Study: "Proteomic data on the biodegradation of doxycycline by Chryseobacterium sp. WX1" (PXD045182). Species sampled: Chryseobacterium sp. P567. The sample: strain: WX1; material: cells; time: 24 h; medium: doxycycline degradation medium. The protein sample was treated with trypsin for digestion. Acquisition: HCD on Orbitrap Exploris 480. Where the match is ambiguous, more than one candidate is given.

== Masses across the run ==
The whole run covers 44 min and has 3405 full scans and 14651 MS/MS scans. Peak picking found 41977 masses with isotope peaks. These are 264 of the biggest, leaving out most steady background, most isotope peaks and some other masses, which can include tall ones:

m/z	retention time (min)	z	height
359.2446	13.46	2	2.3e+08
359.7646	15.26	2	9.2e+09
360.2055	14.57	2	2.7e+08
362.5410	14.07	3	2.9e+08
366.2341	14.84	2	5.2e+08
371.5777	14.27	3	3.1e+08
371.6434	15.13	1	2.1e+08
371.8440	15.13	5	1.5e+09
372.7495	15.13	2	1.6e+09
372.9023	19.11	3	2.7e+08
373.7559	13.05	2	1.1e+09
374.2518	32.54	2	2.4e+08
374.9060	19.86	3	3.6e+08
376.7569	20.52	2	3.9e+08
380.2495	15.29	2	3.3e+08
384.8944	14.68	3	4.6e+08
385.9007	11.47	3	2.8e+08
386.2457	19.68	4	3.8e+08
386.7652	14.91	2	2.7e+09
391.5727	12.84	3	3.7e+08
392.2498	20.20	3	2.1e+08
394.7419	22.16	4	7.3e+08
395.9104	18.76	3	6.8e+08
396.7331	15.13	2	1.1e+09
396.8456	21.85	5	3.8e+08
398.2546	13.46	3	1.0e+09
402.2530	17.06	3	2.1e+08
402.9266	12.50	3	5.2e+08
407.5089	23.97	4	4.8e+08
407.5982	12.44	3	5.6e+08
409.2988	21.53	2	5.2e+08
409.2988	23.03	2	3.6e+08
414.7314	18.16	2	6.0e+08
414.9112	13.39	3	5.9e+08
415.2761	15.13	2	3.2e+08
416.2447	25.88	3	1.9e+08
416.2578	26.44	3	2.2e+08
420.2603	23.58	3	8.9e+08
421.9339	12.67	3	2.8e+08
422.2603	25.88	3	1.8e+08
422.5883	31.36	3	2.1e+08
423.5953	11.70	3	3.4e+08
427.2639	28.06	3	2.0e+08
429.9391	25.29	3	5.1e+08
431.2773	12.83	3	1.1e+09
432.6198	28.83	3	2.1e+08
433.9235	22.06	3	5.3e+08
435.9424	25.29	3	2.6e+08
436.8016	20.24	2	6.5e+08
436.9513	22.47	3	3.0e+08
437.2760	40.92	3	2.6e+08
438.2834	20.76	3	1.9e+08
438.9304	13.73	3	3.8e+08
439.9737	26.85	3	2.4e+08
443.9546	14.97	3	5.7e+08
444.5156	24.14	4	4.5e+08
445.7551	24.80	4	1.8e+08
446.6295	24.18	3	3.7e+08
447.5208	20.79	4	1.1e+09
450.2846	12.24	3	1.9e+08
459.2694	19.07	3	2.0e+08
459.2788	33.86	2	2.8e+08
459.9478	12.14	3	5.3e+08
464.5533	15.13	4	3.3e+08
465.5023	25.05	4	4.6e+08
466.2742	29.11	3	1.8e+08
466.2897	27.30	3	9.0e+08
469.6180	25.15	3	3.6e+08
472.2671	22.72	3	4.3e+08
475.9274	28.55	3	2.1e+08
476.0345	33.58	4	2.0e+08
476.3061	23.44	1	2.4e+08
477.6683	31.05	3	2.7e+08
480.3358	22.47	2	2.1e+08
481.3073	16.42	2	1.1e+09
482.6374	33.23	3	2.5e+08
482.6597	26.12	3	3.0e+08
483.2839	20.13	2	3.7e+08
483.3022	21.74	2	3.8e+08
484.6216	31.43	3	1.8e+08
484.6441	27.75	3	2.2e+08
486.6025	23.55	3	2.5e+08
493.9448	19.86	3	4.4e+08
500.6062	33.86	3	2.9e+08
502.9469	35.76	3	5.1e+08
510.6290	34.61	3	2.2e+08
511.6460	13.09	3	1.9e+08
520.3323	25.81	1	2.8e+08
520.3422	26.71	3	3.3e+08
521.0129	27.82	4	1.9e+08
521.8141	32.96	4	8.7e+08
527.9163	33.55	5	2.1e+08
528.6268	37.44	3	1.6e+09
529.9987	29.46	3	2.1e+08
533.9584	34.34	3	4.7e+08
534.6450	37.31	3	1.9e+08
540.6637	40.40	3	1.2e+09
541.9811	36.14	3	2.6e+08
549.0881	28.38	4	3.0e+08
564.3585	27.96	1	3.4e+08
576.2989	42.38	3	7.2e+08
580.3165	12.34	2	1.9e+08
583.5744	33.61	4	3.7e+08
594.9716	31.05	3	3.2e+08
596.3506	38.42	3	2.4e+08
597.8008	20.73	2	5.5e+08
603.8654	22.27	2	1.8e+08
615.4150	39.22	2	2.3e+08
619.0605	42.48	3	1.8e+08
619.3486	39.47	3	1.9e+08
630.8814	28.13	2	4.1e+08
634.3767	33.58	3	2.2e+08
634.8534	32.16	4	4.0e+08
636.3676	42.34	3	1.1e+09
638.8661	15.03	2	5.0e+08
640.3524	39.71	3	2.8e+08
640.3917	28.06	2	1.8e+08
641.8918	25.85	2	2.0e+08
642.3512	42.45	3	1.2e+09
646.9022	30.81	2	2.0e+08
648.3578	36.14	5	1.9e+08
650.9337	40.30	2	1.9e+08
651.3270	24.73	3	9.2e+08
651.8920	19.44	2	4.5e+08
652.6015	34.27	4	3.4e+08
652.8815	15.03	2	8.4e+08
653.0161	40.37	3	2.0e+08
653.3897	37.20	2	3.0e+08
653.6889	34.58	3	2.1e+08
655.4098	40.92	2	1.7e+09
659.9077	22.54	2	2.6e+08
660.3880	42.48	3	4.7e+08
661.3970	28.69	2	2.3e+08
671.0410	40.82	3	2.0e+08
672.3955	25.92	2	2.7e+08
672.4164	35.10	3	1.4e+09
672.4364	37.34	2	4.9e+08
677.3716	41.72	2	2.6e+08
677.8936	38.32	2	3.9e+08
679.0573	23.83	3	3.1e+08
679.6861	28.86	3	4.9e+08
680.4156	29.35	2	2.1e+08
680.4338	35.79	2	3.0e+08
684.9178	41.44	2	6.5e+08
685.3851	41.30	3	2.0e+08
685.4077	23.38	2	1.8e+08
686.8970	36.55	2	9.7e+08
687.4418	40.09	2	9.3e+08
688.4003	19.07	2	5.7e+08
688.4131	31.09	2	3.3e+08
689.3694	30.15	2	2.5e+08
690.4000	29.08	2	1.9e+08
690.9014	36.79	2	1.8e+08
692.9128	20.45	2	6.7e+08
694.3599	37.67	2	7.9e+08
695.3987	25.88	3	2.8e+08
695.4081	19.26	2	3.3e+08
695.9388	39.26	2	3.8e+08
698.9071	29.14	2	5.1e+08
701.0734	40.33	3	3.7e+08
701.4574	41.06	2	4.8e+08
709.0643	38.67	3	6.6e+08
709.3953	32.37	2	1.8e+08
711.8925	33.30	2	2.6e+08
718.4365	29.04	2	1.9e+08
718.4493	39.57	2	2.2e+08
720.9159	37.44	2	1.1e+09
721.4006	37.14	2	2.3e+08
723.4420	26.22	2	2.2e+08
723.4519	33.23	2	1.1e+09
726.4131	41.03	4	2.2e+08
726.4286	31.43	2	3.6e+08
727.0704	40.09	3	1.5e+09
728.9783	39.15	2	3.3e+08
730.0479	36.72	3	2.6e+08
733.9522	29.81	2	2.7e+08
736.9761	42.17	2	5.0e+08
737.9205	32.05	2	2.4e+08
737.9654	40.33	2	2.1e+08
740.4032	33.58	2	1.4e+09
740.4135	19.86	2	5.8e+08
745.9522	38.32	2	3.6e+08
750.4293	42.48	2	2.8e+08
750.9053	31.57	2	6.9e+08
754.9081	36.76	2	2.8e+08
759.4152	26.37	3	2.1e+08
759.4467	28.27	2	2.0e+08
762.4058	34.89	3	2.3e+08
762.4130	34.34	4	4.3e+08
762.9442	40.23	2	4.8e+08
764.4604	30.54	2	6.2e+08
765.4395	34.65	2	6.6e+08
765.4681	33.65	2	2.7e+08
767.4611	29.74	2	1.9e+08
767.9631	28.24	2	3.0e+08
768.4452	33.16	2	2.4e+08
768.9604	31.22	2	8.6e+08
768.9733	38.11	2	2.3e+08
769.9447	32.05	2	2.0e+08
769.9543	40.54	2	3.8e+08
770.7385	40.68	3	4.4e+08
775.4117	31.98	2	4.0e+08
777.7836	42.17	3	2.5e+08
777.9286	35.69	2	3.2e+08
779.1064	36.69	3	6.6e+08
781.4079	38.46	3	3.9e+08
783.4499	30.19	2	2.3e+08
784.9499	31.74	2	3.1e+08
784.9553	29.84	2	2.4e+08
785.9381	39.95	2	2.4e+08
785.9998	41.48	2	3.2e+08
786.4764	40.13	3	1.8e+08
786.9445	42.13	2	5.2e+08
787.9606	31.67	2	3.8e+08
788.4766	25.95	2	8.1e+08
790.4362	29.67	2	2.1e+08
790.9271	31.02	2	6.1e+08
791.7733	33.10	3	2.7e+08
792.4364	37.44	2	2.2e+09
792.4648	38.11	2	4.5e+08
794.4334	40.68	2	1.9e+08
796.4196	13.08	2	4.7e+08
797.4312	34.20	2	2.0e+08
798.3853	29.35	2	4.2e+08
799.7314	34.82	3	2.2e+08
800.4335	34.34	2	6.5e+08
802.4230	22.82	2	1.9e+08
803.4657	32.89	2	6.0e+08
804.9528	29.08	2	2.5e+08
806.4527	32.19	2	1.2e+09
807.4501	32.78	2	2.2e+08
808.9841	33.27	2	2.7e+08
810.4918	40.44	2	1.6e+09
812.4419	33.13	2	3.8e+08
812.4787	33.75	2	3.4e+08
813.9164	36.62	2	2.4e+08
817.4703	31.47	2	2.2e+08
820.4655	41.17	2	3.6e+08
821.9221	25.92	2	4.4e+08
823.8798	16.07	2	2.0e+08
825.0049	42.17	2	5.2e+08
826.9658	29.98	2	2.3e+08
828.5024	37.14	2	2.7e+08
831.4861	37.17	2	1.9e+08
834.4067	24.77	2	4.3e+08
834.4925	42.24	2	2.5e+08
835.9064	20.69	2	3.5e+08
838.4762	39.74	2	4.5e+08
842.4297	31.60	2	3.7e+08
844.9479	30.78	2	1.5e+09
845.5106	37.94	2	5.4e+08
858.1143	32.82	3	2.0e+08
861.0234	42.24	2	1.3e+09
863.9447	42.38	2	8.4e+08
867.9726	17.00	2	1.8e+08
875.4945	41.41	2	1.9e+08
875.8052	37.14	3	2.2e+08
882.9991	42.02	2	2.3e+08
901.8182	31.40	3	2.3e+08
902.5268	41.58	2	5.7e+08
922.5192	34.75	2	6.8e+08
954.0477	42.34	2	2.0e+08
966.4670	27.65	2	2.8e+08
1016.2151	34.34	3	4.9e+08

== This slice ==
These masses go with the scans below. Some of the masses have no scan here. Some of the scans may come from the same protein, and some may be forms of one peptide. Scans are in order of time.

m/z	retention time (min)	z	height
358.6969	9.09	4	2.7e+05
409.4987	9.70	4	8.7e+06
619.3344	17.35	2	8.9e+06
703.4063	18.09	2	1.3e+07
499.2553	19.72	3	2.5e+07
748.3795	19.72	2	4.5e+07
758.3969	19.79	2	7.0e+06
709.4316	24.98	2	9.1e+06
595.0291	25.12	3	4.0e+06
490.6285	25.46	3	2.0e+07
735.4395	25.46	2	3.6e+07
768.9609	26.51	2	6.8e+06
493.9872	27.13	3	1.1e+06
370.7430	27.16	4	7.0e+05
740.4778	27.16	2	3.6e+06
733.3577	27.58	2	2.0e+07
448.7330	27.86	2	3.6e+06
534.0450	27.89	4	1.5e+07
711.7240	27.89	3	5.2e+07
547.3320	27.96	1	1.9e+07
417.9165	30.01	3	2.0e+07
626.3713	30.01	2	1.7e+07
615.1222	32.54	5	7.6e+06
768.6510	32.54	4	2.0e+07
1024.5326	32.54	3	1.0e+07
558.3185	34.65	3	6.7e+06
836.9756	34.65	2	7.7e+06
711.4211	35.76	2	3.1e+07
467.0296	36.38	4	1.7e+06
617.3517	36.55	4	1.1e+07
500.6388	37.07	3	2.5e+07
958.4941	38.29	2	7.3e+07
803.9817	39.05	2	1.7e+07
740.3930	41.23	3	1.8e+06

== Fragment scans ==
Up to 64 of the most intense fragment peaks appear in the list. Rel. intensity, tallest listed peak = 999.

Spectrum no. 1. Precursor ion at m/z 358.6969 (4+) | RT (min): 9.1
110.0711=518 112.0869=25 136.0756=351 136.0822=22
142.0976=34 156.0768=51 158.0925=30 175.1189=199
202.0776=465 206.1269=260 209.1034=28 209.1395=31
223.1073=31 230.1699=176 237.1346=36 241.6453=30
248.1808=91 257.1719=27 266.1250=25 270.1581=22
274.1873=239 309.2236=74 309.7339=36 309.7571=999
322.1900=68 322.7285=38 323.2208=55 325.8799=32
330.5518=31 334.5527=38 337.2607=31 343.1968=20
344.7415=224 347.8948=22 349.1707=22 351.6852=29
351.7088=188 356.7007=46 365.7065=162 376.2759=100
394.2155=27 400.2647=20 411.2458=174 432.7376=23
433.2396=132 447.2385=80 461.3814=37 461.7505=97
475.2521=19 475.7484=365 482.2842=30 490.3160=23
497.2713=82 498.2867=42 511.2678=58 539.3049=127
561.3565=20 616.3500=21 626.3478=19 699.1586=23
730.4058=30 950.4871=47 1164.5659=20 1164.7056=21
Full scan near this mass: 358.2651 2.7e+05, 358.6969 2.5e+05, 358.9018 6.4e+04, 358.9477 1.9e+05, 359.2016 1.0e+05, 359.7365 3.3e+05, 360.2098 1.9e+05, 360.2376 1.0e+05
Matches:
- (+229.16)-REAGSYGAHVR | almost certain
Ions assigned:
- 110.0711: imm(H)
- 112.0869: imm(R-17)
- 136.0756: imm(Y)
- 158.0925: y1-17
- 175.1189: y1
- 206.1269: y3^2
- 209.1034: AH internal
- 209.1395: HV-28 internal
- 230.1699: intact tag
- 237.1346: HV internal
- 241.6453: y4^2
- 266.1250: GAH internal
- 270.1581: y5^2
- 274.1873: y2
- 322.1900: b4^2
- 351.6852: y6^2
- 356.7007: b5-18^2
- 365.7065: b5^2
- 394.2155: y3-17
- 411.2458: y3
- 447.2385: b6^2
- 475.7484: b7^2
- 482.2842: y4
- 498.2867: b2-17
- 511.2678: b8^2
- 539.3049: y5
- 626.3478: b4-17
- 730.4058: b5
- 950.4871: b7

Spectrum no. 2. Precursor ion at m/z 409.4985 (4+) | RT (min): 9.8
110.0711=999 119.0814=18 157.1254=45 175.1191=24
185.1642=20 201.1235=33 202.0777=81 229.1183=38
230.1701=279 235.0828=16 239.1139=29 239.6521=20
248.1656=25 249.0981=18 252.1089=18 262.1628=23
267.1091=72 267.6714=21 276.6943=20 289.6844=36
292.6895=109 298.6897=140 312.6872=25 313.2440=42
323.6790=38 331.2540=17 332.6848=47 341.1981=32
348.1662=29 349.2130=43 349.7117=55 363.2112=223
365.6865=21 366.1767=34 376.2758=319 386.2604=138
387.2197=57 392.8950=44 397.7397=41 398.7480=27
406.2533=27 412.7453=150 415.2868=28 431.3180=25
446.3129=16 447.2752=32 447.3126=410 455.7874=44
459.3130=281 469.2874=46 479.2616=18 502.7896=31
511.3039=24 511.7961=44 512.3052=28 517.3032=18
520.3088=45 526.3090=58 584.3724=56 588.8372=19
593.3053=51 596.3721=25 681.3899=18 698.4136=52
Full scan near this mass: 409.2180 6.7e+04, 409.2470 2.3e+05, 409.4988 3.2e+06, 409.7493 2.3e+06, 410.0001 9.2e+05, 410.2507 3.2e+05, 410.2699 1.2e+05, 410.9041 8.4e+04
Matches:
- TK(+229.16)HEVINHAK(+229.16) | almost certain
Ions assigned:
- 110.0711: imm(H)
- 201.1235: EV-28 internal
- 229.1183: EV internal
- 230.1701: intact tag
- 239.1139: HE-28 internal
- 249.0981: HE-18 internal
- 252.1089: NH internal
- 267.1091: HE internal
- 289.6844: b3-18^2
- 292.6895: y3^2
- 298.6897: b3^2
- 341.1981: y4-17^2
- 348.1662: HEV-18 internal
- 349.7117: y4^2
- 363.2112: b4^2
- 366.1767: HEV internal
- 376.2758: y1
- 392.8950: y8^3
- 397.7397: y5-17^2
- 406.2533: y5^2
- 412.7453: b5^2
- 431.3180: a2
- 447.2752: y6-17^2
- 447.3126: y2
- 455.7874: y6^2
- 459.3130: b2
- 469.2874: b6^2
- 479.2616: HEVI internal
- 511.3039: y7-18^2
- 511.7961: y7-17^2
- 517.3032: b7-18^2
- 520.3088: y7^2
- 526.3090: b7^2
- 584.3724: y3
- 588.8372: y8^2
- 596.3721: b3
- 681.3899: y4-17
- 698.4136: y4

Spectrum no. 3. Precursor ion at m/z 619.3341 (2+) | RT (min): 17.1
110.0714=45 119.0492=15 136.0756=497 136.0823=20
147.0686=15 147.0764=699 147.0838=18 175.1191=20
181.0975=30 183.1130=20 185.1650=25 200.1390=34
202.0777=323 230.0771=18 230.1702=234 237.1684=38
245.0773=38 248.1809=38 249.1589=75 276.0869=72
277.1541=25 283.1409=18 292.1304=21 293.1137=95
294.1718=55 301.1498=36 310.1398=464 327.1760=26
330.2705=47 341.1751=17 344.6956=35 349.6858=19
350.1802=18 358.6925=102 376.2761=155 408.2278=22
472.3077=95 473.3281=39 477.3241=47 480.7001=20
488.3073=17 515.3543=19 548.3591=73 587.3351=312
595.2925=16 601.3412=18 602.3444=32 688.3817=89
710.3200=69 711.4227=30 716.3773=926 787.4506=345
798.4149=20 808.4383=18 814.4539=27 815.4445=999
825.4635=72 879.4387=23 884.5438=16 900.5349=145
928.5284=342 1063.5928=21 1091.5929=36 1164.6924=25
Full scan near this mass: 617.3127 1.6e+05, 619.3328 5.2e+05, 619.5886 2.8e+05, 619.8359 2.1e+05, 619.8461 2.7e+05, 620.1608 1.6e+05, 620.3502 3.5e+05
Matches:
- K(+229.16)NDEVIYQ | more likely than not
- (+229.16)-KNDEVIYQ | less likely
These differ only in where the modification sits.
Ions assigned for the leading candidate:
- 136.0756: imm(Y)
- 147.0764: y1
- 230.0771: ND internal
- 230.1702: intact tag
- 245.0773: DE internal
- 249.1589: IY-28 internal
- 277.1541: IY internal
- 292.1304: y2-18
- 293.1137: y2-17
- 310.1398: y2
- 330.2705: a1
- 349.6858: b4-18^2
- 350.1802: b4-17^2
- 358.6925: b4^2
- 408.2278: b5^2
- 472.3077: b2
- 587.3351: b3
- 688.3817: a4
- 716.3773: b4
- 787.4506: a5
- 798.4149: b5-17
- 815.4445: b5
- 900.5349: a6
- 928.5284: b6
- 1063.5928: a7
- 1091.5929: b7

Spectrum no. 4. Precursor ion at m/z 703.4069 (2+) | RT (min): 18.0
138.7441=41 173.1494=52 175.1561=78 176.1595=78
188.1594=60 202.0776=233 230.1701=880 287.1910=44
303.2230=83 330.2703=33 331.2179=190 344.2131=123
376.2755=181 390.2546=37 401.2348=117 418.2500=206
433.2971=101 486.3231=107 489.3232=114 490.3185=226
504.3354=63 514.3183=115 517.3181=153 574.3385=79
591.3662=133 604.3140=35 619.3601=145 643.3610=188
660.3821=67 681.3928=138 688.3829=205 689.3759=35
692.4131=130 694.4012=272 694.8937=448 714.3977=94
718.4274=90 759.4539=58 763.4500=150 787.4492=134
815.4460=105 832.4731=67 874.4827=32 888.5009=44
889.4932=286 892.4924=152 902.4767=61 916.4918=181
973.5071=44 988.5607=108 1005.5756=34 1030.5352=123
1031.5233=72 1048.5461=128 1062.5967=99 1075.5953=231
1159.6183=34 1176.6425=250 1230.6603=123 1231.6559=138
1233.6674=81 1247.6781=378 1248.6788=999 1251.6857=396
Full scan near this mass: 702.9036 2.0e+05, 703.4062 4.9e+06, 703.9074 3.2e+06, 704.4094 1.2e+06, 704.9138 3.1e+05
Matches:
- (+229.16)-NGIEATSAGK(+229.16) | almost certain
Ions assigned:
- 230.1701: intact tag
- 344.2131: b1
- 376.2755: y1
- 401.2348: b2
- 433.2971: y2
- 486.3231: a3
- 504.3354: y3
- 514.3183: b3
- 574.3385: y4-17
- 591.3662: y4
- 643.3610: b4
- 692.4131: y5
- 694.4012: p-18^2
- 694.8937: p-17^2
- 714.3977: b5
- 763.4500: y6
- 787.4492: a6
- 815.4460: b6
- 874.4827: y7-18
- 892.4924: y7
- 902.4767: b7
- 973.5071: b8
- 1005.5756: y8
- 1030.5352: b9
- 1062.5967: y9

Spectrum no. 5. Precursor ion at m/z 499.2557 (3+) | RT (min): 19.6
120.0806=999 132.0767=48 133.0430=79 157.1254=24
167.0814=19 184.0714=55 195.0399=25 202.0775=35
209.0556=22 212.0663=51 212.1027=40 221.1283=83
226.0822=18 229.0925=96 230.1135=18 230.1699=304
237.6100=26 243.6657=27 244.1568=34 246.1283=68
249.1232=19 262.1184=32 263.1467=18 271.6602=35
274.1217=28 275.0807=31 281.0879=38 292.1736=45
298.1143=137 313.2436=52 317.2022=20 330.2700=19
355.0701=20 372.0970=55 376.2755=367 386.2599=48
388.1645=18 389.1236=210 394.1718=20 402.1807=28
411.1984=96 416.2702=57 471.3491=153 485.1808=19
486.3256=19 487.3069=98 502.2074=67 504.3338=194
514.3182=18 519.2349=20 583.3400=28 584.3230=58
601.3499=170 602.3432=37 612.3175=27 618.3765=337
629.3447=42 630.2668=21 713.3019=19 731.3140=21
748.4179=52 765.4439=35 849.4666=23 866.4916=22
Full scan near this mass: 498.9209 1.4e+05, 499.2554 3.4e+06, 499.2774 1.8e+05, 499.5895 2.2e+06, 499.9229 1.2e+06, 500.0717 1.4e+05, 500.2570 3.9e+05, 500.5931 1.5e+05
Matches:
- NNC(+57.02)IQTFNQK(+229.16) | almost certain
Ions assigned:
- 120.0806: imm(F)
- 133.0430: imm(C(cam))
- 212.0663: b2-17
- 212.1027: QT-18 internal
- 221.1283: TF-28 internal
- 229.0925: b2
- 230.1135: QT internal
- 230.1699: intact tag
- 244.1568: y2-17^2
- 246.1283: C(+57.02)I-28 internal
- 249.1232: TF internal
- 262.1184: FN internal
- 274.1217: C(+57.02)I internal
- 275.0807: NC(+57.02) internal
- 372.0970: b3-17
- 376.2755: y1
- 388.1645: NC(+57.02)I internal
- 389.1236: b3
- 402.1807: C(+57.02)IQ internal
- 485.1808: b4-17
- 486.3256: y2-18
- 487.3069: y2-17
- 502.2074: b4
- 504.3338: y2
- 601.3499: y3-17
- 618.3765: y3
- 630.2668: b5
- 713.3019: b6-18
- 731.3140: b6
- 748.4179: y4-17
- 765.4439: y4
- 849.4666: y5-17
- 866.4916: y5

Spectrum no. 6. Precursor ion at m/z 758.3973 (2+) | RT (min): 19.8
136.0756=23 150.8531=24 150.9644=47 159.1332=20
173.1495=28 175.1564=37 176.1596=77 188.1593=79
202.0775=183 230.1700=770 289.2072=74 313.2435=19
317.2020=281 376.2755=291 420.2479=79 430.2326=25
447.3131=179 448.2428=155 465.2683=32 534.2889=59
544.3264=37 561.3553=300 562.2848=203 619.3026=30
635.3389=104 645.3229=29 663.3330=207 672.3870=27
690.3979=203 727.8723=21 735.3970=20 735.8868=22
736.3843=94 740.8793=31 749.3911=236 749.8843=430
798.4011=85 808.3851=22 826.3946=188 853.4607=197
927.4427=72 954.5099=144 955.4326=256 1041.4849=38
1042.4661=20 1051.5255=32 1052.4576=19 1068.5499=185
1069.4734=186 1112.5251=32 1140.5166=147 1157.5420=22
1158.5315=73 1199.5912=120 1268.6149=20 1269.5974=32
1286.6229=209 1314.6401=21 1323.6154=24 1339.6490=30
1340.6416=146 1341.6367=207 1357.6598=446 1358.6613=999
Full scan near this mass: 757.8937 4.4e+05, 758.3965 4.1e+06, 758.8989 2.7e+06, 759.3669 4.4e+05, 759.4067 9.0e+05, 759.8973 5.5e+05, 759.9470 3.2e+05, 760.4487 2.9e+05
Matches:
- (+229.16)-SMNTYENAK(+229.16) | almost certain
Ions assigned:
- 136.0756: imm(Y)
- 230.1700: intact tag
- 289.2072: a1
- 317.2020: b1
- 376.2755: y1
- 420.2479: a2
- 430.2326: b2-18
- 447.3131: y2
- 448.2428: b2
- 534.2889: a3
- 544.3264: y3-17
- 561.3553: y3
- 562.2848: b3
- 635.3389: a4
- 645.3229: b4-18
- 663.3330: b4
- 672.3870: y4-18
- 690.3979: y4
- 749.3911: p-18^2
- 749.8843: p-17^2
- 798.4011: a5
- 808.3851: b5-18
- 826.3946: b5
- 853.4607: y5
- 927.4427: a6
- 954.5099: y6
- 955.4326: b6
- 1041.4849: a7
- 1051.5255: y7-17
- 1052.4576: b7-17
- 1068.5499: y7
- 1069.4734: b7
- 1112.5251: a8
- 1140.5166: b8
- 1199.5912: y8

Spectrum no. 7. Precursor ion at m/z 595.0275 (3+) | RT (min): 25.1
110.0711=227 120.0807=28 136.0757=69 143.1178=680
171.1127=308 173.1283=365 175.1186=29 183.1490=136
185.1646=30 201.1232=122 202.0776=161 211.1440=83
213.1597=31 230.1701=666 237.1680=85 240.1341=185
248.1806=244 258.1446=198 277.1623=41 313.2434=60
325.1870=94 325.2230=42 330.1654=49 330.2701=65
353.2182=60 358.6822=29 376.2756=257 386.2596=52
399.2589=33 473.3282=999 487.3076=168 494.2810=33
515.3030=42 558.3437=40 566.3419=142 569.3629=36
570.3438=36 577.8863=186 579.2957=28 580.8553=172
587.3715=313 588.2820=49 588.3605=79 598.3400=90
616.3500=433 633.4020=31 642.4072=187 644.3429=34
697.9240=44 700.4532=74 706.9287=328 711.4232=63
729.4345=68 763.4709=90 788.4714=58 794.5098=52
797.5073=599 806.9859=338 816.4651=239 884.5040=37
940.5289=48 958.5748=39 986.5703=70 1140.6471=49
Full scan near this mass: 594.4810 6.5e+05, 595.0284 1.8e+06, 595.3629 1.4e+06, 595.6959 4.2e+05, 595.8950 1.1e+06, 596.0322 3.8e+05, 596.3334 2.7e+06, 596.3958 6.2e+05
Matches:
- AVSIEEK(+229.16)PLNPK(+229.16) | almost certain
Ions assigned:
- 143.1178: a2
- 171.1127: b2
- 173.1283: SI-28 internal
- 183.1490: PL-28 internal
- 201.1232: SI internal
- 211.1440: PL internal
- 230.1701: intact tag
- 237.1680: y2^2
- 240.1341: b3-18
- 258.1446: b3
- 325.1870: PLN internal
- 330.1654: SIE internal
- 353.2182: b4-18
- 376.2756: y1
- 399.2589: y5^2
- 473.3282: y2
- 487.3076: EK(+229.16) internal
- 569.3629: y3-18
- 570.3438: y3-17
- 577.8863: y6^2
- 587.3715: y3
- 598.3400: EEK(+229.16)-18 internal
- 616.3500: EEK(+229.16) internal
- 633.4020: y7-18^2
- 642.4072: y7^2
- 697.9240: y8-18^2
- 700.4532: y4
- 706.9287: y8^2
- 729.4345: IEEK(+229.16) internal
- 763.4709: y9^2
- 797.5073: y5
- 806.9859: y10^2
- 958.5748: a7
- 986.5703: b7

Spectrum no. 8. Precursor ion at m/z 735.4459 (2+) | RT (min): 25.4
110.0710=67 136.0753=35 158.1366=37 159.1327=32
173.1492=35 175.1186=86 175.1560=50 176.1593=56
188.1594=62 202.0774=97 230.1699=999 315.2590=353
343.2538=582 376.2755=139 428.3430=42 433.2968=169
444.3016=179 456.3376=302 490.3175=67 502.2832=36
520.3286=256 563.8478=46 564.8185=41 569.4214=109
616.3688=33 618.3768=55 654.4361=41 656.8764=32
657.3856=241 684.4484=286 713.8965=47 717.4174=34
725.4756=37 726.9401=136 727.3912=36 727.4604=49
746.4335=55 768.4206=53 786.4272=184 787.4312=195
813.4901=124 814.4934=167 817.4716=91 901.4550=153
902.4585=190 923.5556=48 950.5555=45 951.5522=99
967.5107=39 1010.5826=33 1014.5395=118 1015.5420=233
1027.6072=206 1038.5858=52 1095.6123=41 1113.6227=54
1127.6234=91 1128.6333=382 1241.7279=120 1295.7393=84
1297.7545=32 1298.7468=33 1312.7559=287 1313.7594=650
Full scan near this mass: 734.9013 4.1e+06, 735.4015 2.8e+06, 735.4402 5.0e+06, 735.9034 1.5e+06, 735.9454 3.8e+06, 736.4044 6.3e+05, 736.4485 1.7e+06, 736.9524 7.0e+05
Matches:
- (+229.16)-IIIDEHSGK(+229.16) | highly likely
Ions assigned:
- 110.0710: imm(H)
- 230.1699: intact tag
- 315.2590: a1
- 343.2538: b1
- 376.2755: y1
- 428.3430: a2
- 433.2968: y2
- 456.3376: b2
- 520.3286: y3
- 569.4214: b3
- 657.3856: y4
- 684.4484: b4
- 768.4206: y5-18
- 786.4272: y5
- 813.4901: b5
- 901.4550: y6
- 950.5555: b6
- 1014.5395: y7
- 1127.6234: y8

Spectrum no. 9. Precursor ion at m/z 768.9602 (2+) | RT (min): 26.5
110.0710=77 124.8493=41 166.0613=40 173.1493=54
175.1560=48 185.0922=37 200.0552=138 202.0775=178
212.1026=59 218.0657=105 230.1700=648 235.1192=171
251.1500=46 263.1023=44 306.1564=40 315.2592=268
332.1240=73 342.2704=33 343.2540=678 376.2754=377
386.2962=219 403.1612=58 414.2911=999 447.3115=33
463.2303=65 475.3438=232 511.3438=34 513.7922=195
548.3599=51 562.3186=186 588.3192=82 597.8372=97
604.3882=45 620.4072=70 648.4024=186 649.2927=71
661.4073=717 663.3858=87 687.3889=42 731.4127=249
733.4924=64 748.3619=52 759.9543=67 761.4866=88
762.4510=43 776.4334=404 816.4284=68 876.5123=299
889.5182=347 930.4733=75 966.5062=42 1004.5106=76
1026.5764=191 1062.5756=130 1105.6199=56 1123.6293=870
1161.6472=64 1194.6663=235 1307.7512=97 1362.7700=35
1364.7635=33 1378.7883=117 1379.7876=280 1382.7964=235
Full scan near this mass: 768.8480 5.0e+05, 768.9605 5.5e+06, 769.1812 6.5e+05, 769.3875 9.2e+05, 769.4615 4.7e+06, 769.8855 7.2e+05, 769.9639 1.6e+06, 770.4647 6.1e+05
Matches:
- (+229.16)-LAPHLDGEVK(+229.16) | almost certain
Ions assigned:
- 110.0710: imm(H)
- 230.1700: intact tag
- 235.1192: PH internal
- 251.1500: HL internal
- 306.1564: APH internal
- 315.2592: a1
- 343.2540: b1
- 376.2754: y1
- 386.2962: a2
- 414.2911: b2
- 463.2303: PHLD internal
- 475.3438: y2
- 511.3438: b3
- 513.7922: y7^2
- 562.3186: y8^2
- 597.8372: y9^2
- 604.3882: y3
- 620.4072: a4
- 648.4024: b4
- 649.2927: PHLDGE internal
- 661.4073: y4
- 733.4924: a5
- 759.9543: p-18^2
- 761.4866: b5
- 776.4334: y5
- 876.5123: b6
- 889.5182: y6
- 1026.5764: y7
- 1062.5756: b8
- 1105.6199: y8-18
- 1123.6293: y8
- 1161.6472: b9
- 1194.6663: y9

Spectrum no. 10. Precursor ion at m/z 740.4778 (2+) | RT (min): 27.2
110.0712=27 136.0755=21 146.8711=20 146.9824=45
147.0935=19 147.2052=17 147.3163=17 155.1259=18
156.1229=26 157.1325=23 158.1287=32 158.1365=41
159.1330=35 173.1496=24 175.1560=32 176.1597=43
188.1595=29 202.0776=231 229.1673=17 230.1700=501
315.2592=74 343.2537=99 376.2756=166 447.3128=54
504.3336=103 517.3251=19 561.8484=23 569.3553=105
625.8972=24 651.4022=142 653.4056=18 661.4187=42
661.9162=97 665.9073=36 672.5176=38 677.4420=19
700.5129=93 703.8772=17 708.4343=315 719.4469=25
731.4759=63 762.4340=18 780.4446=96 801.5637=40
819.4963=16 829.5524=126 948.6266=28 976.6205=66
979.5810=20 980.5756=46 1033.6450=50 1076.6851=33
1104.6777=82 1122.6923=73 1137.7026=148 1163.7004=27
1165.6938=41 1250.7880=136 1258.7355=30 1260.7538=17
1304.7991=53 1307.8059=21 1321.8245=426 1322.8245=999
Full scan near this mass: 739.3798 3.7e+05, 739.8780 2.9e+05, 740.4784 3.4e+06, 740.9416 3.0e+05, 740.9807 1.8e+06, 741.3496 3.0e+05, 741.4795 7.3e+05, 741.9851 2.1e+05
Matches:
- (+229.16)-IK(+229.16)EFGAK(+229.16) | almost certain
Ions assigned:
- 230.1700: intact tag
- 315.2592: a1
- 343.2537: b1
- 376.2756: y1
- 447.3128: y2
- 504.3336: y3
- 517.3251: b5^2
- 569.3553: y6^2
- 651.4022: y4
- 672.5176: a2
- 700.5129: b2
- 731.4759: p-18^2
- 762.4340: y5-18
- 780.4446: y5
- 801.5637: a3
- 829.5524: b3
- 948.6266: a4
- 976.6205: b4
- 1033.6450: b5
- 1076.6851: a6
- 1104.6777: b6
- 1137.7026: y6

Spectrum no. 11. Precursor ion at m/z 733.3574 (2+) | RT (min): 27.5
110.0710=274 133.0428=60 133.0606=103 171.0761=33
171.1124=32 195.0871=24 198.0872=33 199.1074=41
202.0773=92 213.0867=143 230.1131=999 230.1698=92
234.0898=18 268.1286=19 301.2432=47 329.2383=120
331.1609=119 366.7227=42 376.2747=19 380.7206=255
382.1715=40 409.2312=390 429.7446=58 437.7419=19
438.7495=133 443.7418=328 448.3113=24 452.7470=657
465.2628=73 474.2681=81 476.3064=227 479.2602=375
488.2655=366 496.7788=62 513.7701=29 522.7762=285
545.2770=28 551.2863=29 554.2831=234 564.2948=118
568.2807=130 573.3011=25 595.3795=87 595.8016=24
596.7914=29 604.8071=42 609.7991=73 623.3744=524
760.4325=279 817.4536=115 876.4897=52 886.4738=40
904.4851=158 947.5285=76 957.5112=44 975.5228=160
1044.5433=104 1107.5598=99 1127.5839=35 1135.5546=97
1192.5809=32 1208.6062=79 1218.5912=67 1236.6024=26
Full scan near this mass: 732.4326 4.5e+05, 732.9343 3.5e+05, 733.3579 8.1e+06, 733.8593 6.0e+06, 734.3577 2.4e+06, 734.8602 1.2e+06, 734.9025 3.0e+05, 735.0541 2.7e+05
Matches:
- (+229.16)-VFFHGSAC(+57.02)TPN | almost certain
Ions assigned:
- 110.0710: imm(H)
- 133.0428: imm(C(cam))
- 133.0606: y1
- 171.1124: TP-28 internal
- 195.0871: HG internal
- 199.1074: TP internal
- 213.0867: y2-17
- 230.1131: y2
- 230.1698: intact tag
- 301.2432: a1
- 329.2383: b1
- 331.1609: y3
- 409.2312: b5^2
- 443.7418: b6-18^2
- 448.3113: a2
- 452.7470: b6^2
- 476.3064: b2
- 479.2602: b7-18^2
- 488.2655: b7^2
- 568.2807: b8^2
- 595.3795: a3
- 609.7991: b9-18^2
- 623.3744: b3
- 760.4325: b4
- 817.4536: b5
- 876.4897: a6
- 886.4738: b6-18
- 904.4851: b6
- 947.5285: a7
- 957.5112: b7-18
- 975.5228: b7
- 1107.5598: a8
- 1135.5546: b8
- 1208.6062: a9
- 1218.5912: b9-18
- 1236.6024: b9

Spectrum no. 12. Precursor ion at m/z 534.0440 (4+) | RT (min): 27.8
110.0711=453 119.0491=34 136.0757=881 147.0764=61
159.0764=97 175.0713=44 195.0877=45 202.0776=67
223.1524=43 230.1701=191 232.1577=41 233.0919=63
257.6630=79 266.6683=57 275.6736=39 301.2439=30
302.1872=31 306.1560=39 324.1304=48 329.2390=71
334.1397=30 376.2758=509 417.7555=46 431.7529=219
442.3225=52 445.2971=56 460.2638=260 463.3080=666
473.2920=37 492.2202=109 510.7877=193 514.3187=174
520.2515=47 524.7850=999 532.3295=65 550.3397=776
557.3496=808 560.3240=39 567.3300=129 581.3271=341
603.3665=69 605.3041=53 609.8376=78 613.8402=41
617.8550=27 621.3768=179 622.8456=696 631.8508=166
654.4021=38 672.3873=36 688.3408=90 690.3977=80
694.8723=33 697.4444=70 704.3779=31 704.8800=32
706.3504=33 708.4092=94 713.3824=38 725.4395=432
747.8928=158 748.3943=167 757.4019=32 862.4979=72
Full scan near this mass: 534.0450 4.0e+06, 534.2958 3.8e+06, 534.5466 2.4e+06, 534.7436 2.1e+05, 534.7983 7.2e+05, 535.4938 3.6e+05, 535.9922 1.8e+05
Matches:
- (+229.16)-VIDPAHGEITYSASSK(+229.16) | almost certain
Ions assigned:
- 110.0711: imm(H)
- 136.0757: imm(Y)
- 147.0764: SS-28 internal
- 159.0764: SA internal
- 175.0713: SS internal
- 195.0877: HG internal
- 223.1524: y2-18^2
- 230.1701: intact tag
- 232.1577: y2^2
- 266.6683: y3-18^2
- 275.6736: y3^2
- 301.2439: a1
- 302.1872: y4-18^2
- 306.1560: PAH internal
- 324.1304: HGE internal
- 329.2390: b1
- 376.2758: y1
- 431.7529: b6^2
- 442.3225: b2
- 445.2971: y2-18
- 460.2638: b7^2
- 463.3080: y2
- 492.2202: PAHGE internal
- 524.7850: b8^2
- 532.3295: y3-18
- 550.3397: y3
- 557.3496: b3
- 581.3271: b9^2
- 603.3665: y4-18
- 605.3041: PAHGEI internal
- 621.3768: y4
- 622.8456: b10-18^2
- 631.8508: b10^2
- 654.4021: b4
- 690.3977: y5-18
- 697.4444: a5
- 704.3779: b11-18^2
- 704.8800: b11-18^2 iso1
- 708.4092: y5
- 713.3824: b11^2
- 725.4395: b5
- 747.8928: b12-18^2
- 748.3943: b12-18^2 iso1
- 862.4979: b6

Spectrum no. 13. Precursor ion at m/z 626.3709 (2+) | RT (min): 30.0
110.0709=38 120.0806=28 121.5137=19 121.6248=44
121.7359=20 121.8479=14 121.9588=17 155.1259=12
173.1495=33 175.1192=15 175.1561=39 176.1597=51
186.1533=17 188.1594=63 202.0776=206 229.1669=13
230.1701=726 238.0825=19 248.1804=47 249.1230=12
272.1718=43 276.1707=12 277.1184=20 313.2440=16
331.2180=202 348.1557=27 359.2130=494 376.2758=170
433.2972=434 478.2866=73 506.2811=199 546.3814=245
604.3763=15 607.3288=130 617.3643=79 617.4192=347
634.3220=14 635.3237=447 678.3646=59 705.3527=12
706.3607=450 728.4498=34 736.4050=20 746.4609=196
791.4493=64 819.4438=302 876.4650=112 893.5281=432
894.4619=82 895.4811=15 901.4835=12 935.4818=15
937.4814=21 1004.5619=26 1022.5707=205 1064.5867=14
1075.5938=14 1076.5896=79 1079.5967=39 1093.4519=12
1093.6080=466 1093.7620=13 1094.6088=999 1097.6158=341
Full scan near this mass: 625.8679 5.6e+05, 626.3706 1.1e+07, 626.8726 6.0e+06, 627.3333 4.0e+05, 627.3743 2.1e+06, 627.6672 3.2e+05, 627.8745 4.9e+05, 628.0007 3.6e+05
Matches:
- (+229.16)-EFEALGK(+229.16) | almost certain
Ions assigned:
- 120.0806: imm(F)
- 230.1701: intact tag
- 249.1230: FE-28 internal
- 277.1184: FE internal
- 331.2180: a1
- 348.1557: FEA internal
- 359.2130: b1
- 376.2758: y1
- 433.2972: y2
- 478.2866: a2
- 506.2811: b2
- 546.3814: y3
- 607.3288: a3
- 617.3643: p-18^2
- 617.4192: y4
- 635.3237: b3
- 678.3646: a4
- 706.3607: b4
- 728.4498: y5-18
- 746.4609: y5
- 791.4493: a5
- 819.4438: b5
- 876.4650: b6
- 893.5281: y6

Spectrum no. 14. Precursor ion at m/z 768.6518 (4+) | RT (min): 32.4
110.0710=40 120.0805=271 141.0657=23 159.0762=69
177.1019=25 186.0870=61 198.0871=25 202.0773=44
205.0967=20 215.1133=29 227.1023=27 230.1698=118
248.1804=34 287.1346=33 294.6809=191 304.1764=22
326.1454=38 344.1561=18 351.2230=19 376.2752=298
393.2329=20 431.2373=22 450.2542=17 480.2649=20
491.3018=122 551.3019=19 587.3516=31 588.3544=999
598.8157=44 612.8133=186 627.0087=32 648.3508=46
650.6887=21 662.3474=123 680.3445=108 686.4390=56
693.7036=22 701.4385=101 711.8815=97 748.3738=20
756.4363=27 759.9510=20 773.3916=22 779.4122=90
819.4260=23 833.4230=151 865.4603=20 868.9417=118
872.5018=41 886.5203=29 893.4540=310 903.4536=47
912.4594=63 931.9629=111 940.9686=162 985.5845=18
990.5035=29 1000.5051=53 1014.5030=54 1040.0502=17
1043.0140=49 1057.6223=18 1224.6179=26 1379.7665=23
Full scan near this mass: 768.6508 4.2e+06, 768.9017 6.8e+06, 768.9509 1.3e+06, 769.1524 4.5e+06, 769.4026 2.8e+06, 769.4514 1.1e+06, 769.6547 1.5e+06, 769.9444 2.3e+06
Matches:
- (+229.16)-GYTEVNPPHVVNEASGFGTGQLPDK(+229.16) | almost certain
Ions assigned:
- 110.0710: imm(H)
- 120.0805: imm(F)
- 141.0657: AS-18 internal
- 159.0762: AS internal
- 177.1019: GF-28 internal
- 186.0870: GQ internal
- 205.0967: GF internal
- 230.1698: intact tag
- 287.1346: TGQ internal
- 294.6809: y3^2
- 344.1561: GTGQ internal
- 351.2230: y4^2
- 376.2752: y1
- 431.2373: PPHV internal
- 450.2542: b2
- 491.3018: y2
- 551.3019: b3
- 588.3544: y3
- 612.8133: b9^2
- 662.3474: b10^2
- 680.3445: b4
- 701.4385: y4
- 711.8815: b11^2
- 779.4122: b5
- 833.4230: b13^2
- 865.4603: a6
- 868.9417: b14^2
- 886.5203: y6
- 893.4540: b6
- 903.4536: b15-18^2
- 912.4594: b15^2
- 931.9629: b16-18^2
- 940.9686: b16^2
- 990.5035: b7
- 1014.5030: b17^2
- 1043.0140: b18^2
- 1224.6179: b9

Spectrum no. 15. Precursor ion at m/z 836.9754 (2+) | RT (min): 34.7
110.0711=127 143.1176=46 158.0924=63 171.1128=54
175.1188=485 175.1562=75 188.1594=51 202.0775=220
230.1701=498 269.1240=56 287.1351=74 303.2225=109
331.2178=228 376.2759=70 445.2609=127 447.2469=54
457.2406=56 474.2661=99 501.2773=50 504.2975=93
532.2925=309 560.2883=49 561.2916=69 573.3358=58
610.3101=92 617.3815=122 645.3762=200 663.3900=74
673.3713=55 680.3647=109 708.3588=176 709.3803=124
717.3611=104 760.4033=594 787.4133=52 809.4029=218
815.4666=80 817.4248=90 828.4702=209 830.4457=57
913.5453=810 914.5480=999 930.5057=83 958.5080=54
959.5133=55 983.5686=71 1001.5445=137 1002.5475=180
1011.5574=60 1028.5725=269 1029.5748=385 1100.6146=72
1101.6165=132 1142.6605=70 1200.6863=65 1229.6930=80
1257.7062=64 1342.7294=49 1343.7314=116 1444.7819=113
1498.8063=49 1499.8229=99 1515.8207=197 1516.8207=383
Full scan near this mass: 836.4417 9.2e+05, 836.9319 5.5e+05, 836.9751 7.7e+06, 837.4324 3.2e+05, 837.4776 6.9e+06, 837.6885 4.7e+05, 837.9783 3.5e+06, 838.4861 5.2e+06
Matches:
- (+229.16)-TNSIN(+0.98)GLAVVGLER | almost certain
Ions assigned:
- 143.1176: GL-28 internal
- 158.0924: y1-17
- 171.1128: GL internal
- 175.1188: y1
- 230.1701: intact tag
- 287.1351: y2-17
- 303.2225: a1
- 331.2178: b1
- 445.2609: b2
- 457.2406: y4-17
- 474.2661: y4
- 504.2975: a3
- 532.2925: b3
- 573.3358: y5
- 617.3815: a4
- 645.3762: b4
- 760.4033: b5
- 817.4248: b6
- 913.5453: y9
- 930.5057: b7
- 1001.5445: b8
- 1028.5725: y10
- 1100.6146: b9
- 1342.7294: y13

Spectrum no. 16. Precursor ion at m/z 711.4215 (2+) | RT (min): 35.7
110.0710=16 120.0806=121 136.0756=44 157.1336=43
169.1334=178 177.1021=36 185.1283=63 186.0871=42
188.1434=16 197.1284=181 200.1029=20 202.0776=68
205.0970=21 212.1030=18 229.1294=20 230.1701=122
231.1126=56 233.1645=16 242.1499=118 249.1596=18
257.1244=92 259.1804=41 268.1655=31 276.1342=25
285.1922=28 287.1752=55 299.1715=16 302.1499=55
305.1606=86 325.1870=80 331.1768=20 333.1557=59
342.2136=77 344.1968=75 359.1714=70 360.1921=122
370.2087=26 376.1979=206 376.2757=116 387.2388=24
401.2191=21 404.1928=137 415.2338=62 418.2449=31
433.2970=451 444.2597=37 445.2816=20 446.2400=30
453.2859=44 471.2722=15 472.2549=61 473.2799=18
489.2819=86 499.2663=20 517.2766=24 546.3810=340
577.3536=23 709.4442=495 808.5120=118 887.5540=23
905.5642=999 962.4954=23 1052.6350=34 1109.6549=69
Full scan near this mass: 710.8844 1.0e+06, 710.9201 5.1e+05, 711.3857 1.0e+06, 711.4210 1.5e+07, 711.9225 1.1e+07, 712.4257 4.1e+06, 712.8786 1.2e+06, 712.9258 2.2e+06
Matches:
- IAGAGFPVYLGK(+229.16) | almost certain
Ions assigned:
- 120.0806: imm(F)
- 136.0756: imm(Y)
- 157.1336: a2
- 169.1334: PV-28 internal
- 177.1021: GF-28 internal
- 185.1283: b2
- 186.0871: GAG internal
- 197.1284: PV internal
- 200.1029: AGA internal
- 205.0970: GF internal
- 230.1701: intact tag
- 242.1499: b3
- 257.1244: AGAG internal
- 276.1342: AGF internal
- 302.1499: GFP internal
- 333.1557: GAGF internal
- 342.2136: a5
- 344.1968: FPV internal
- 360.1921: PVY internal
- 370.2087: b5
- 376.2757: y1
- 401.2191: GFPV internal
- 433.2970: y2
- 453.2859: y6^2
- 489.2819: a6
- 499.2663: b6-18
- 517.2766: b6
- 546.3810: y3
- 709.4442: y4
- 808.5120: y5
- 905.5642: y6
- 1052.6350: y7
- 1109.6549: y8

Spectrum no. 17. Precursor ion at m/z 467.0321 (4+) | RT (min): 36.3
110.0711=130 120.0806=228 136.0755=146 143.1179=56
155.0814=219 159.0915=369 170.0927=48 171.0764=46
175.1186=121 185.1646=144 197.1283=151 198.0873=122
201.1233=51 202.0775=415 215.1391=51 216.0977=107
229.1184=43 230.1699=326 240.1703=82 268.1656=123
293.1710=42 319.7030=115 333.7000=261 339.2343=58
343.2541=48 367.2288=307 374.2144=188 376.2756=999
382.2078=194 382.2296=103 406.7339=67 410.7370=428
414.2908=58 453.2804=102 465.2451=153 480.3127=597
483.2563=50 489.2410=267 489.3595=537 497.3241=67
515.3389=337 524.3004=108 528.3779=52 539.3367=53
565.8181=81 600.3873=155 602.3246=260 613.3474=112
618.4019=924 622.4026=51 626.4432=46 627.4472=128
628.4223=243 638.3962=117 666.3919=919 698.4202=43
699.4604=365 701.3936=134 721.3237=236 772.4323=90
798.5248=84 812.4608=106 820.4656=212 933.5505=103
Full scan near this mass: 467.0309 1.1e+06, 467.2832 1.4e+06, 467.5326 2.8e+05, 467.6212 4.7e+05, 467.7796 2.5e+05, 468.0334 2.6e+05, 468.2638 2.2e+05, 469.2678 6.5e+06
Matches:
- (+229.16)-HLWPGLNTVEIK(+229.16) | almost certain
Ions assigned:
- 110.0711: imm(H)
- 155.0814: PG internal
- 159.0915: imm(W)
- 198.0873: NT-18 internal
- 201.1233: TV internal
- 216.0977: NT internal
- 229.1184: VE internal
- 230.1699: intact tag
- 268.1656: PGL internal
- 333.7000: b3^2
- 339.2343: a1
- 367.2288: b1
- 376.2756: y1
- 382.2078: PGLN internal
- 382.2296: b4^2
- 410.7370: b5^2
- 480.3127: b2
- 483.2563: PGLNT internal
- 489.3595: y2
- 524.3004: b7^2
- 565.8181: b8-18^2
- 600.3873: y3-18
- 618.4019: y3
- 638.3962: a3
- 666.3919: b3
- 699.4604: y4-18
- 820.4656: b5
- 933.5505: b6

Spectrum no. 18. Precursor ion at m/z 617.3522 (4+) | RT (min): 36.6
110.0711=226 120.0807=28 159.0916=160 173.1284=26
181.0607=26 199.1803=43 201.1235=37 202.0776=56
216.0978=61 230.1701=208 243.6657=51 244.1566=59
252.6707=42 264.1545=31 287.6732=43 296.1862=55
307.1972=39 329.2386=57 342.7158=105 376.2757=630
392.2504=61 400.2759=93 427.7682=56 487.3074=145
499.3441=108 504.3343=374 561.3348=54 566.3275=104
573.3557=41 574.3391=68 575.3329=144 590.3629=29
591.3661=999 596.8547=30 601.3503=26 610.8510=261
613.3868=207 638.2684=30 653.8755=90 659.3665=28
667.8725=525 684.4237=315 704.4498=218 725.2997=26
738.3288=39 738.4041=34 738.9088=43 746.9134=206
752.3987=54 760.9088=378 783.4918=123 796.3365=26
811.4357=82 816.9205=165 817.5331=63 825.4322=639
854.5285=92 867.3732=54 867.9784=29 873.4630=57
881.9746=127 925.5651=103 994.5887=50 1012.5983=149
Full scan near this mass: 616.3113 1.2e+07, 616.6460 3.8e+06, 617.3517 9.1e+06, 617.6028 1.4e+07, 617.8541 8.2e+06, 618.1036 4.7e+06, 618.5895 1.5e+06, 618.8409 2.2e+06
Matches:
- (+229.16)-VAVNAVAASHANWELLSQK(+229.16) | almost certain
Ions assigned:
- 110.0711: imm(H)
- 159.0916: imm(W)
- 173.1284: LS-28 internal
- 201.1235: LS internal
- 216.0978: SQ internal
- 230.1701: intact tag
- 244.1566: y2-17^2
- 252.6707: y2^2
- 287.6732: y3-17^2
- 296.1862: y3^2
- 329.2386: b1
- 376.2757: y1
- 400.2759: b2
- 487.3074: y2-17
- 499.3441: b3
- 504.3343: y2
- 566.3275: b10-18^2
- 573.3557: y3-18
- 574.3391: y3-17
- 575.3329: b10^2
- 591.3661: y3
- 610.8510: b11^2
- 613.3868: b4
- 659.3665: y9^2
- 667.8725: b12^2
- 684.4237: b5
- 704.4498: y4
- 752.3987: b13-17^2
- 760.9088: b13^2
- 783.4918: b6
- 816.9205: b14-17^2
- 817.5331: y5
- 825.4322: b14^2
- 854.5285: b7
- 873.4630: b15-17^2
- 881.9746: b15^2
- 925.5651: b8
- 994.5887: b9-18
- 1012.5983: b9

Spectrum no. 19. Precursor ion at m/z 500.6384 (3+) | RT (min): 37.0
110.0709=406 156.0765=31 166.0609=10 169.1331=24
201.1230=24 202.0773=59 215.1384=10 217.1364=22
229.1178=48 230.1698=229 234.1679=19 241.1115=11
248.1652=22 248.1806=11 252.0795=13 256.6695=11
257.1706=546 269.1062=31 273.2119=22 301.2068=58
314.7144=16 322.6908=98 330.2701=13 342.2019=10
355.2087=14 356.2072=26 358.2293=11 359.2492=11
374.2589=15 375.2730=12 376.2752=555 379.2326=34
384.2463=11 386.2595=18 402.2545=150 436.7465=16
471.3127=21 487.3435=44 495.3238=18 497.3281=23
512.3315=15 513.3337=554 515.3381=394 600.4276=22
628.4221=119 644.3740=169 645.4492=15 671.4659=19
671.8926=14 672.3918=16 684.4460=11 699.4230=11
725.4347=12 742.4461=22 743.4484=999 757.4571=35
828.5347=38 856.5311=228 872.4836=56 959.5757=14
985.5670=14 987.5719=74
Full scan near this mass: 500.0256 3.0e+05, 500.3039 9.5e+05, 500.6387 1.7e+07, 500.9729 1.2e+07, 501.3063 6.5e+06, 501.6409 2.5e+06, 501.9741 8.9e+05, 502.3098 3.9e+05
Matches:
- (+229.16)-ATLIDLMHK(+229.16) | almost certain
Ions assigned:
- 110.0709: imm(H)
- 201.1230: ID-28 internal
- 215.1384: TL internal
- 229.1178: ID internal
- 230.1698: intact tag
- 241.1115: MH-28 internal
- 257.1706: y2^2
- 269.1062: MH internal
- 273.2119: a1
- 301.2068: b1
- 322.6908: y3^2
- 342.2019: LID internal
- 359.2492: y1-17
- 374.2589: a2
- 376.2752: y1
- 379.2326: y4^2
- 384.2463: b2-18
- 402.2545: b2
- 436.7465: y5^2
- 487.3435: a3
- 495.3238: y2-18
- 497.3281: b3-18
- 513.3337: y2
- 515.3381: b3
- 600.4276: a4
- 628.4221: b4
- 644.3740: y3
- 725.4347: b5-18
- 743.4484: b5
- 757.4571: y4
- 828.5347: a6
- 856.5311: b6
- 872.4836: y5
- 959.5757: a7
- 985.5670: y6
- 987.5719: b7

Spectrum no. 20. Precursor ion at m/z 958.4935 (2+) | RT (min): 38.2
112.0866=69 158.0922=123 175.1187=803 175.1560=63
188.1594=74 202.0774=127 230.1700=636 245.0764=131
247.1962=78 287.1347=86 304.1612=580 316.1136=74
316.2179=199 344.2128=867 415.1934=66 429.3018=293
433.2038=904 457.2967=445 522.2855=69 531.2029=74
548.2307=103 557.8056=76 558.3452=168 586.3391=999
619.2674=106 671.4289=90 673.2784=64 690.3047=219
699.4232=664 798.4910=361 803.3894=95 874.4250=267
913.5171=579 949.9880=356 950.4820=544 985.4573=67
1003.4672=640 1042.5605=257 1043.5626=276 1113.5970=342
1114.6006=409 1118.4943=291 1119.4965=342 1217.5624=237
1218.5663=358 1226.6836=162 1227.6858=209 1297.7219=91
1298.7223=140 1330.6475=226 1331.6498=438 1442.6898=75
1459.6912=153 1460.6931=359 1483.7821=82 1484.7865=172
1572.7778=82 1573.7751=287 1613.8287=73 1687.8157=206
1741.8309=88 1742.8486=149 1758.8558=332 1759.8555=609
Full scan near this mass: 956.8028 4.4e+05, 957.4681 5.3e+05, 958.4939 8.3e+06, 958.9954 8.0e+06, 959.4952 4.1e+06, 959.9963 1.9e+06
Matches: unassigned

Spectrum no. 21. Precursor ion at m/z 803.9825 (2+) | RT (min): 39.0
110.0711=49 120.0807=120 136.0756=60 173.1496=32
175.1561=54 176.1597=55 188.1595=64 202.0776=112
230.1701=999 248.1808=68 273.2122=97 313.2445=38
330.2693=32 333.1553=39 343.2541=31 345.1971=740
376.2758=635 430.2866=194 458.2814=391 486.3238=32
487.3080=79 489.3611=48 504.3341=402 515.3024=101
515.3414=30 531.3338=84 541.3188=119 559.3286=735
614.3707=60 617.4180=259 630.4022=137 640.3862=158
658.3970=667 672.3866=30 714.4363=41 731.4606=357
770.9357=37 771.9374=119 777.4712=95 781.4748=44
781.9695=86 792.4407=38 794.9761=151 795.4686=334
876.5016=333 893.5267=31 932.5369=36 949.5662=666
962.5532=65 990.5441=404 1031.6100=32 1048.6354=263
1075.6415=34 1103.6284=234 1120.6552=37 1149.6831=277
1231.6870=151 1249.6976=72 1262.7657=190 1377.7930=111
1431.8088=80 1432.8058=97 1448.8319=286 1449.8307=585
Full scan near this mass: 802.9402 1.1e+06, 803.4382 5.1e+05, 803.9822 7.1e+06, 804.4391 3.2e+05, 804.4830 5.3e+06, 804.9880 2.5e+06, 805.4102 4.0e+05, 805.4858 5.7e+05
Matches:
- (+229.16)-DLTVFANLQK(+229.16) | almost certain
Ions assigned:
- 120.0807: imm(F)
- 230.1701: intact tag
- 333.1553: FAN internal
- 345.1971: b1
- 376.2758: y1
- 430.2866: a2
- 458.2814: b2
- 486.3238: y2-18
- 487.3080: y2-17
- 504.3341: y2
- 531.3338: a3
- 541.3188: b3-18
- 559.3286: b3
- 617.4180: y3
- 630.4022: a4
- 640.3862: b4-18
- 658.3970: b4
- 714.4363: y4-17
- 731.4606: y4
- 794.9761: p-18^2
- 795.4686: p-17^2
- 876.5016: b6
- 932.5369: y6-17
- 949.5662: y6
- 962.5532: a7
- 990.5441: b7
- 1031.6100: y7-17
- 1048.6354: y7
- 1075.6415: a8
- 1103.6284: b8
- 1149.6831: y8
- 1231.6870: b9
- 1262.7657: y9

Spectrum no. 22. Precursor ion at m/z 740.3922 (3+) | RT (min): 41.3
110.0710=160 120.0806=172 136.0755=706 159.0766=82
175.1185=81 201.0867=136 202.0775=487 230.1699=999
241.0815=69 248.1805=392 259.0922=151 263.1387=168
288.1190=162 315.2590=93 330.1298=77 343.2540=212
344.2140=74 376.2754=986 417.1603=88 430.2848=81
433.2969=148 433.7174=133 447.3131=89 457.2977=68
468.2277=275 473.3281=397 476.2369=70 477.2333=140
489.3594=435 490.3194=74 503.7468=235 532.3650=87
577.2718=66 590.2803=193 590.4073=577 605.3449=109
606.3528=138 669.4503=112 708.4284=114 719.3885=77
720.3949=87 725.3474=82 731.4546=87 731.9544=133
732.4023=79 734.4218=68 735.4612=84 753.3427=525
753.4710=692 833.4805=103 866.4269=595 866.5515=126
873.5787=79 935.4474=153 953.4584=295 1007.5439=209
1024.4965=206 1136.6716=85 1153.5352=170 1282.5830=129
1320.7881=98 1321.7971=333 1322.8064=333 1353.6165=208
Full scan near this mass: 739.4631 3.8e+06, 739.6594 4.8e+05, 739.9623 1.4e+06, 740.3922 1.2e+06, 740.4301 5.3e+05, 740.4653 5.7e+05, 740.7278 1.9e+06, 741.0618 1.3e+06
Matches:
- (+229.16)-MN(+0.98)NYISAEEAIYTIK(+229.16) | highly likely
Ions assigned:
- 136.0755: imm(Y)
- 159.0766: SA internal
- 201.0867: AE internal
- 230.1699: intact tag
- 241.0815: EE-18 internal
- 259.0922: EE internal
- 288.1190: SAE internal
- 330.1298: AEE internal
- 376.2754: y1
- 417.1603: SAEE internal
- 476.2369: b2
- 477.2333: EAIY internal
- 489.3594: y2
- 590.2803: b3
- 590.4073: y3
- 725.3474: a4
- 735.4612: y4-18
- 753.3427: b4
- 753.4710: y4
- 866.4269: b5
- 866.5515: y5
- 935.4474: b6-18
- 953.4584: b6
- 1024.4965: b7
- 1153.5352: b8
- 1282.5830: b9
- 1353.6165: b10

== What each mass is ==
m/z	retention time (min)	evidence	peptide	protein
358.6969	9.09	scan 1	(+229.16)-REAGSYGAHVR	Serine--tRNA ligase (A0A411DP65)
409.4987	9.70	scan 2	TK(+229.16)HEVINHAK(+229.16)	Zinc ribbon domain (A0A411DLF6)
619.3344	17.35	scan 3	K(+229.16)NDEVIYQ (uncertain)	Uncharacterized protein (A0A411DII8), if the peptide is right
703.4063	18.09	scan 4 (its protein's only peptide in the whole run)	(+229.16)-NGIEATSAGK(+229.16)	rseP (rests on one peptide)
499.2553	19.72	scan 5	NNC(+57.02)IQTFNQK(+229.16)	Uncharacterized protein (A0A411DII8)
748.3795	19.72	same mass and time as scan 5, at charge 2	NNC(+57.02)IQTFNQK(+229.16)	Uncharacterized protein (A0A411DII8)
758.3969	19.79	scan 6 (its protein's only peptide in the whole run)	(+229.16)-SMNTYENAK(+229.16)	YdcF family protein (A0AAD0YQB4) (or a close relative) (rests on one peptide)
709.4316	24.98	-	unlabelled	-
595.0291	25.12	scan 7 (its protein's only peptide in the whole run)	AVSIEEK(+229.16)PLNPK(+229.16)	rfbA (rests on one peptide)
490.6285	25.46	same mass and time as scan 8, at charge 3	(+229.16)-IIIDEHSGK(+229.16)	Zinc ribbon domain (A0A411DLF6)
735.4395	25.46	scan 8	(+229.16)-IIIDEHSGK(+229.16)	Zinc ribbon domain (A0A411DLF6)
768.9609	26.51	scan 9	(+229.16)-LAPHLDGEVK(+229.16)	Aminopeptidase P family protein (A0A411DIP1)
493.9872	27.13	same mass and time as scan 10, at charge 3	(+229.16)-IK(+229.16)EFGAK(+229.16)	Zinc ribbon domain (A0A411DLF6)
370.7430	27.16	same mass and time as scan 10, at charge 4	(+229.16)-IK(+229.16)EFGAK(+229.16)	Zinc ribbon domain (A0A411DLF6)
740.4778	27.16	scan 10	(+229.16)-IK(+229.16)EFGAK(+229.16)	Zinc ribbon domain (A0A411DLF6)
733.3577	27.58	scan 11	(+229.16)-VFFHGSAC(+57.02)TPN	Acetyl-CoA hydrolase/transferase family protein (A0A411DQA6)
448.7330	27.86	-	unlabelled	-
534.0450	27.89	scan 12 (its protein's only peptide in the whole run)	(+229.16)-VIDPAHGEITYSASSK(+229.16)	Cytochrome C oxidase (A0A0N0ZVM9) (rests on one peptide)
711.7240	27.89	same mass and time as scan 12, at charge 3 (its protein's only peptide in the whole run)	(+229.16)-VIDPAHGEITYSASSK(+229.16)	Cytochrome C oxidase (A0A0N0ZVM9) (rests on one peptide)
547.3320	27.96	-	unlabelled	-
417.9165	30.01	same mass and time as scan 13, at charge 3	(+229.16)-EFEALGK(+229.16)	Zinc ribbon domain (A0A411DLF6)
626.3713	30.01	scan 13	(+229.16)-EFEALGK(+229.16)	Zinc ribbon domain (A0A411DLF6)
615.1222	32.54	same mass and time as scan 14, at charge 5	(+229.16)-GYTEVNPPHVVNEASGFGTGQLPDK(+229.16)	Serine--tRNA ligase (A0A411DP65)
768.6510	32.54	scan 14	(+229.16)-GYTEVNPPHVVNEASGFGTGQLPDK(+229.16)	Serine--tRNA ligase (A0A411DP65)
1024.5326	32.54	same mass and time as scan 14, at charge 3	(+229.16)-GYTEVNPPHVVNEASGFGTGQLPDK(+229.16)	Serine--tRNA ligase (A0A411DP65)
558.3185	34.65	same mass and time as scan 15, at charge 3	(+229.16)-TNSIN(+0.98)GLAVVGLER	Zinc ribbon domain (A0A411DLF6)
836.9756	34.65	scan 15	(+229.16)-TNSIN(+0.98)GLAVVGLER	Zinc ribbon domain (A0A411DLF6)
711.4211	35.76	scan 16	IAGAGFPVYLGK(+229.16)	Serine--tRNA ligase (A0A411DP65)
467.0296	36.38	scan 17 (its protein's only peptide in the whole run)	(+229.16)-HLWPGLNTVEIK(+229.16)	Glycosyl hydrolase-like 10 domain-containing protein (A0A411DHN1) (rests on one peptide)
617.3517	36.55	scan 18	(+229.16)-VAVNAVAASHANWELLSQK(+229.16)	Aminopeptidase P family protein (A0A411DIP1)
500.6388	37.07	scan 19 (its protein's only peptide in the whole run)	(+229.16)-ATLIDLMHK(+229.16)	Uncharacterized protein (A0A411DLX7) (rests on one peptide)
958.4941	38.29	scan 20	unlabelled	-
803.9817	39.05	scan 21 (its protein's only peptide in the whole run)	(+229.16)-DLTVFANLQK(+229.16)	mraZ (rests on one peptide)
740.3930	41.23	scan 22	(+229.16)-MN(+0.98)NYISAEEAIYTIK(+229.16)	Acetyl-CoA hydrolase/transferase family protein (A0A411DQA6)

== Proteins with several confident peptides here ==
- Scans 1, 14 and 16: 3 peptides of Serine--tRNA ligase (EU348_13285, A0A411DP65, Chryseobacterium indologenes). These scans cover residues 161-172, 192-216 and 265-275 of its 422 residues.
- Scans 2, 8, 10, 13 and 15: 5 peptides of Zinc ribbon domain (EU348_08440, A0A411DLF6, Chryseobacterium indologenes). These scans cover residues 70-79, 97-103, 119-125, 192-205 and 229-237 of its 258 residues.
- Scans 9 and 18: 2 peptides of Aminopeptidase P family protein (EU348_03315, A0A411DIP1, Chryseobacterium indologenes). These scans cover residues 110-128 and 570-579 of its 589 residues.
- Scans 11 and 22: 2 peptides of Acetyl-CoA hydrolase/transferase family protein (EU348_15525, A0A411DQA6, Chryseobacterium indologenes). These scans cover residues 1-15 and 20-30 of its 424 residues.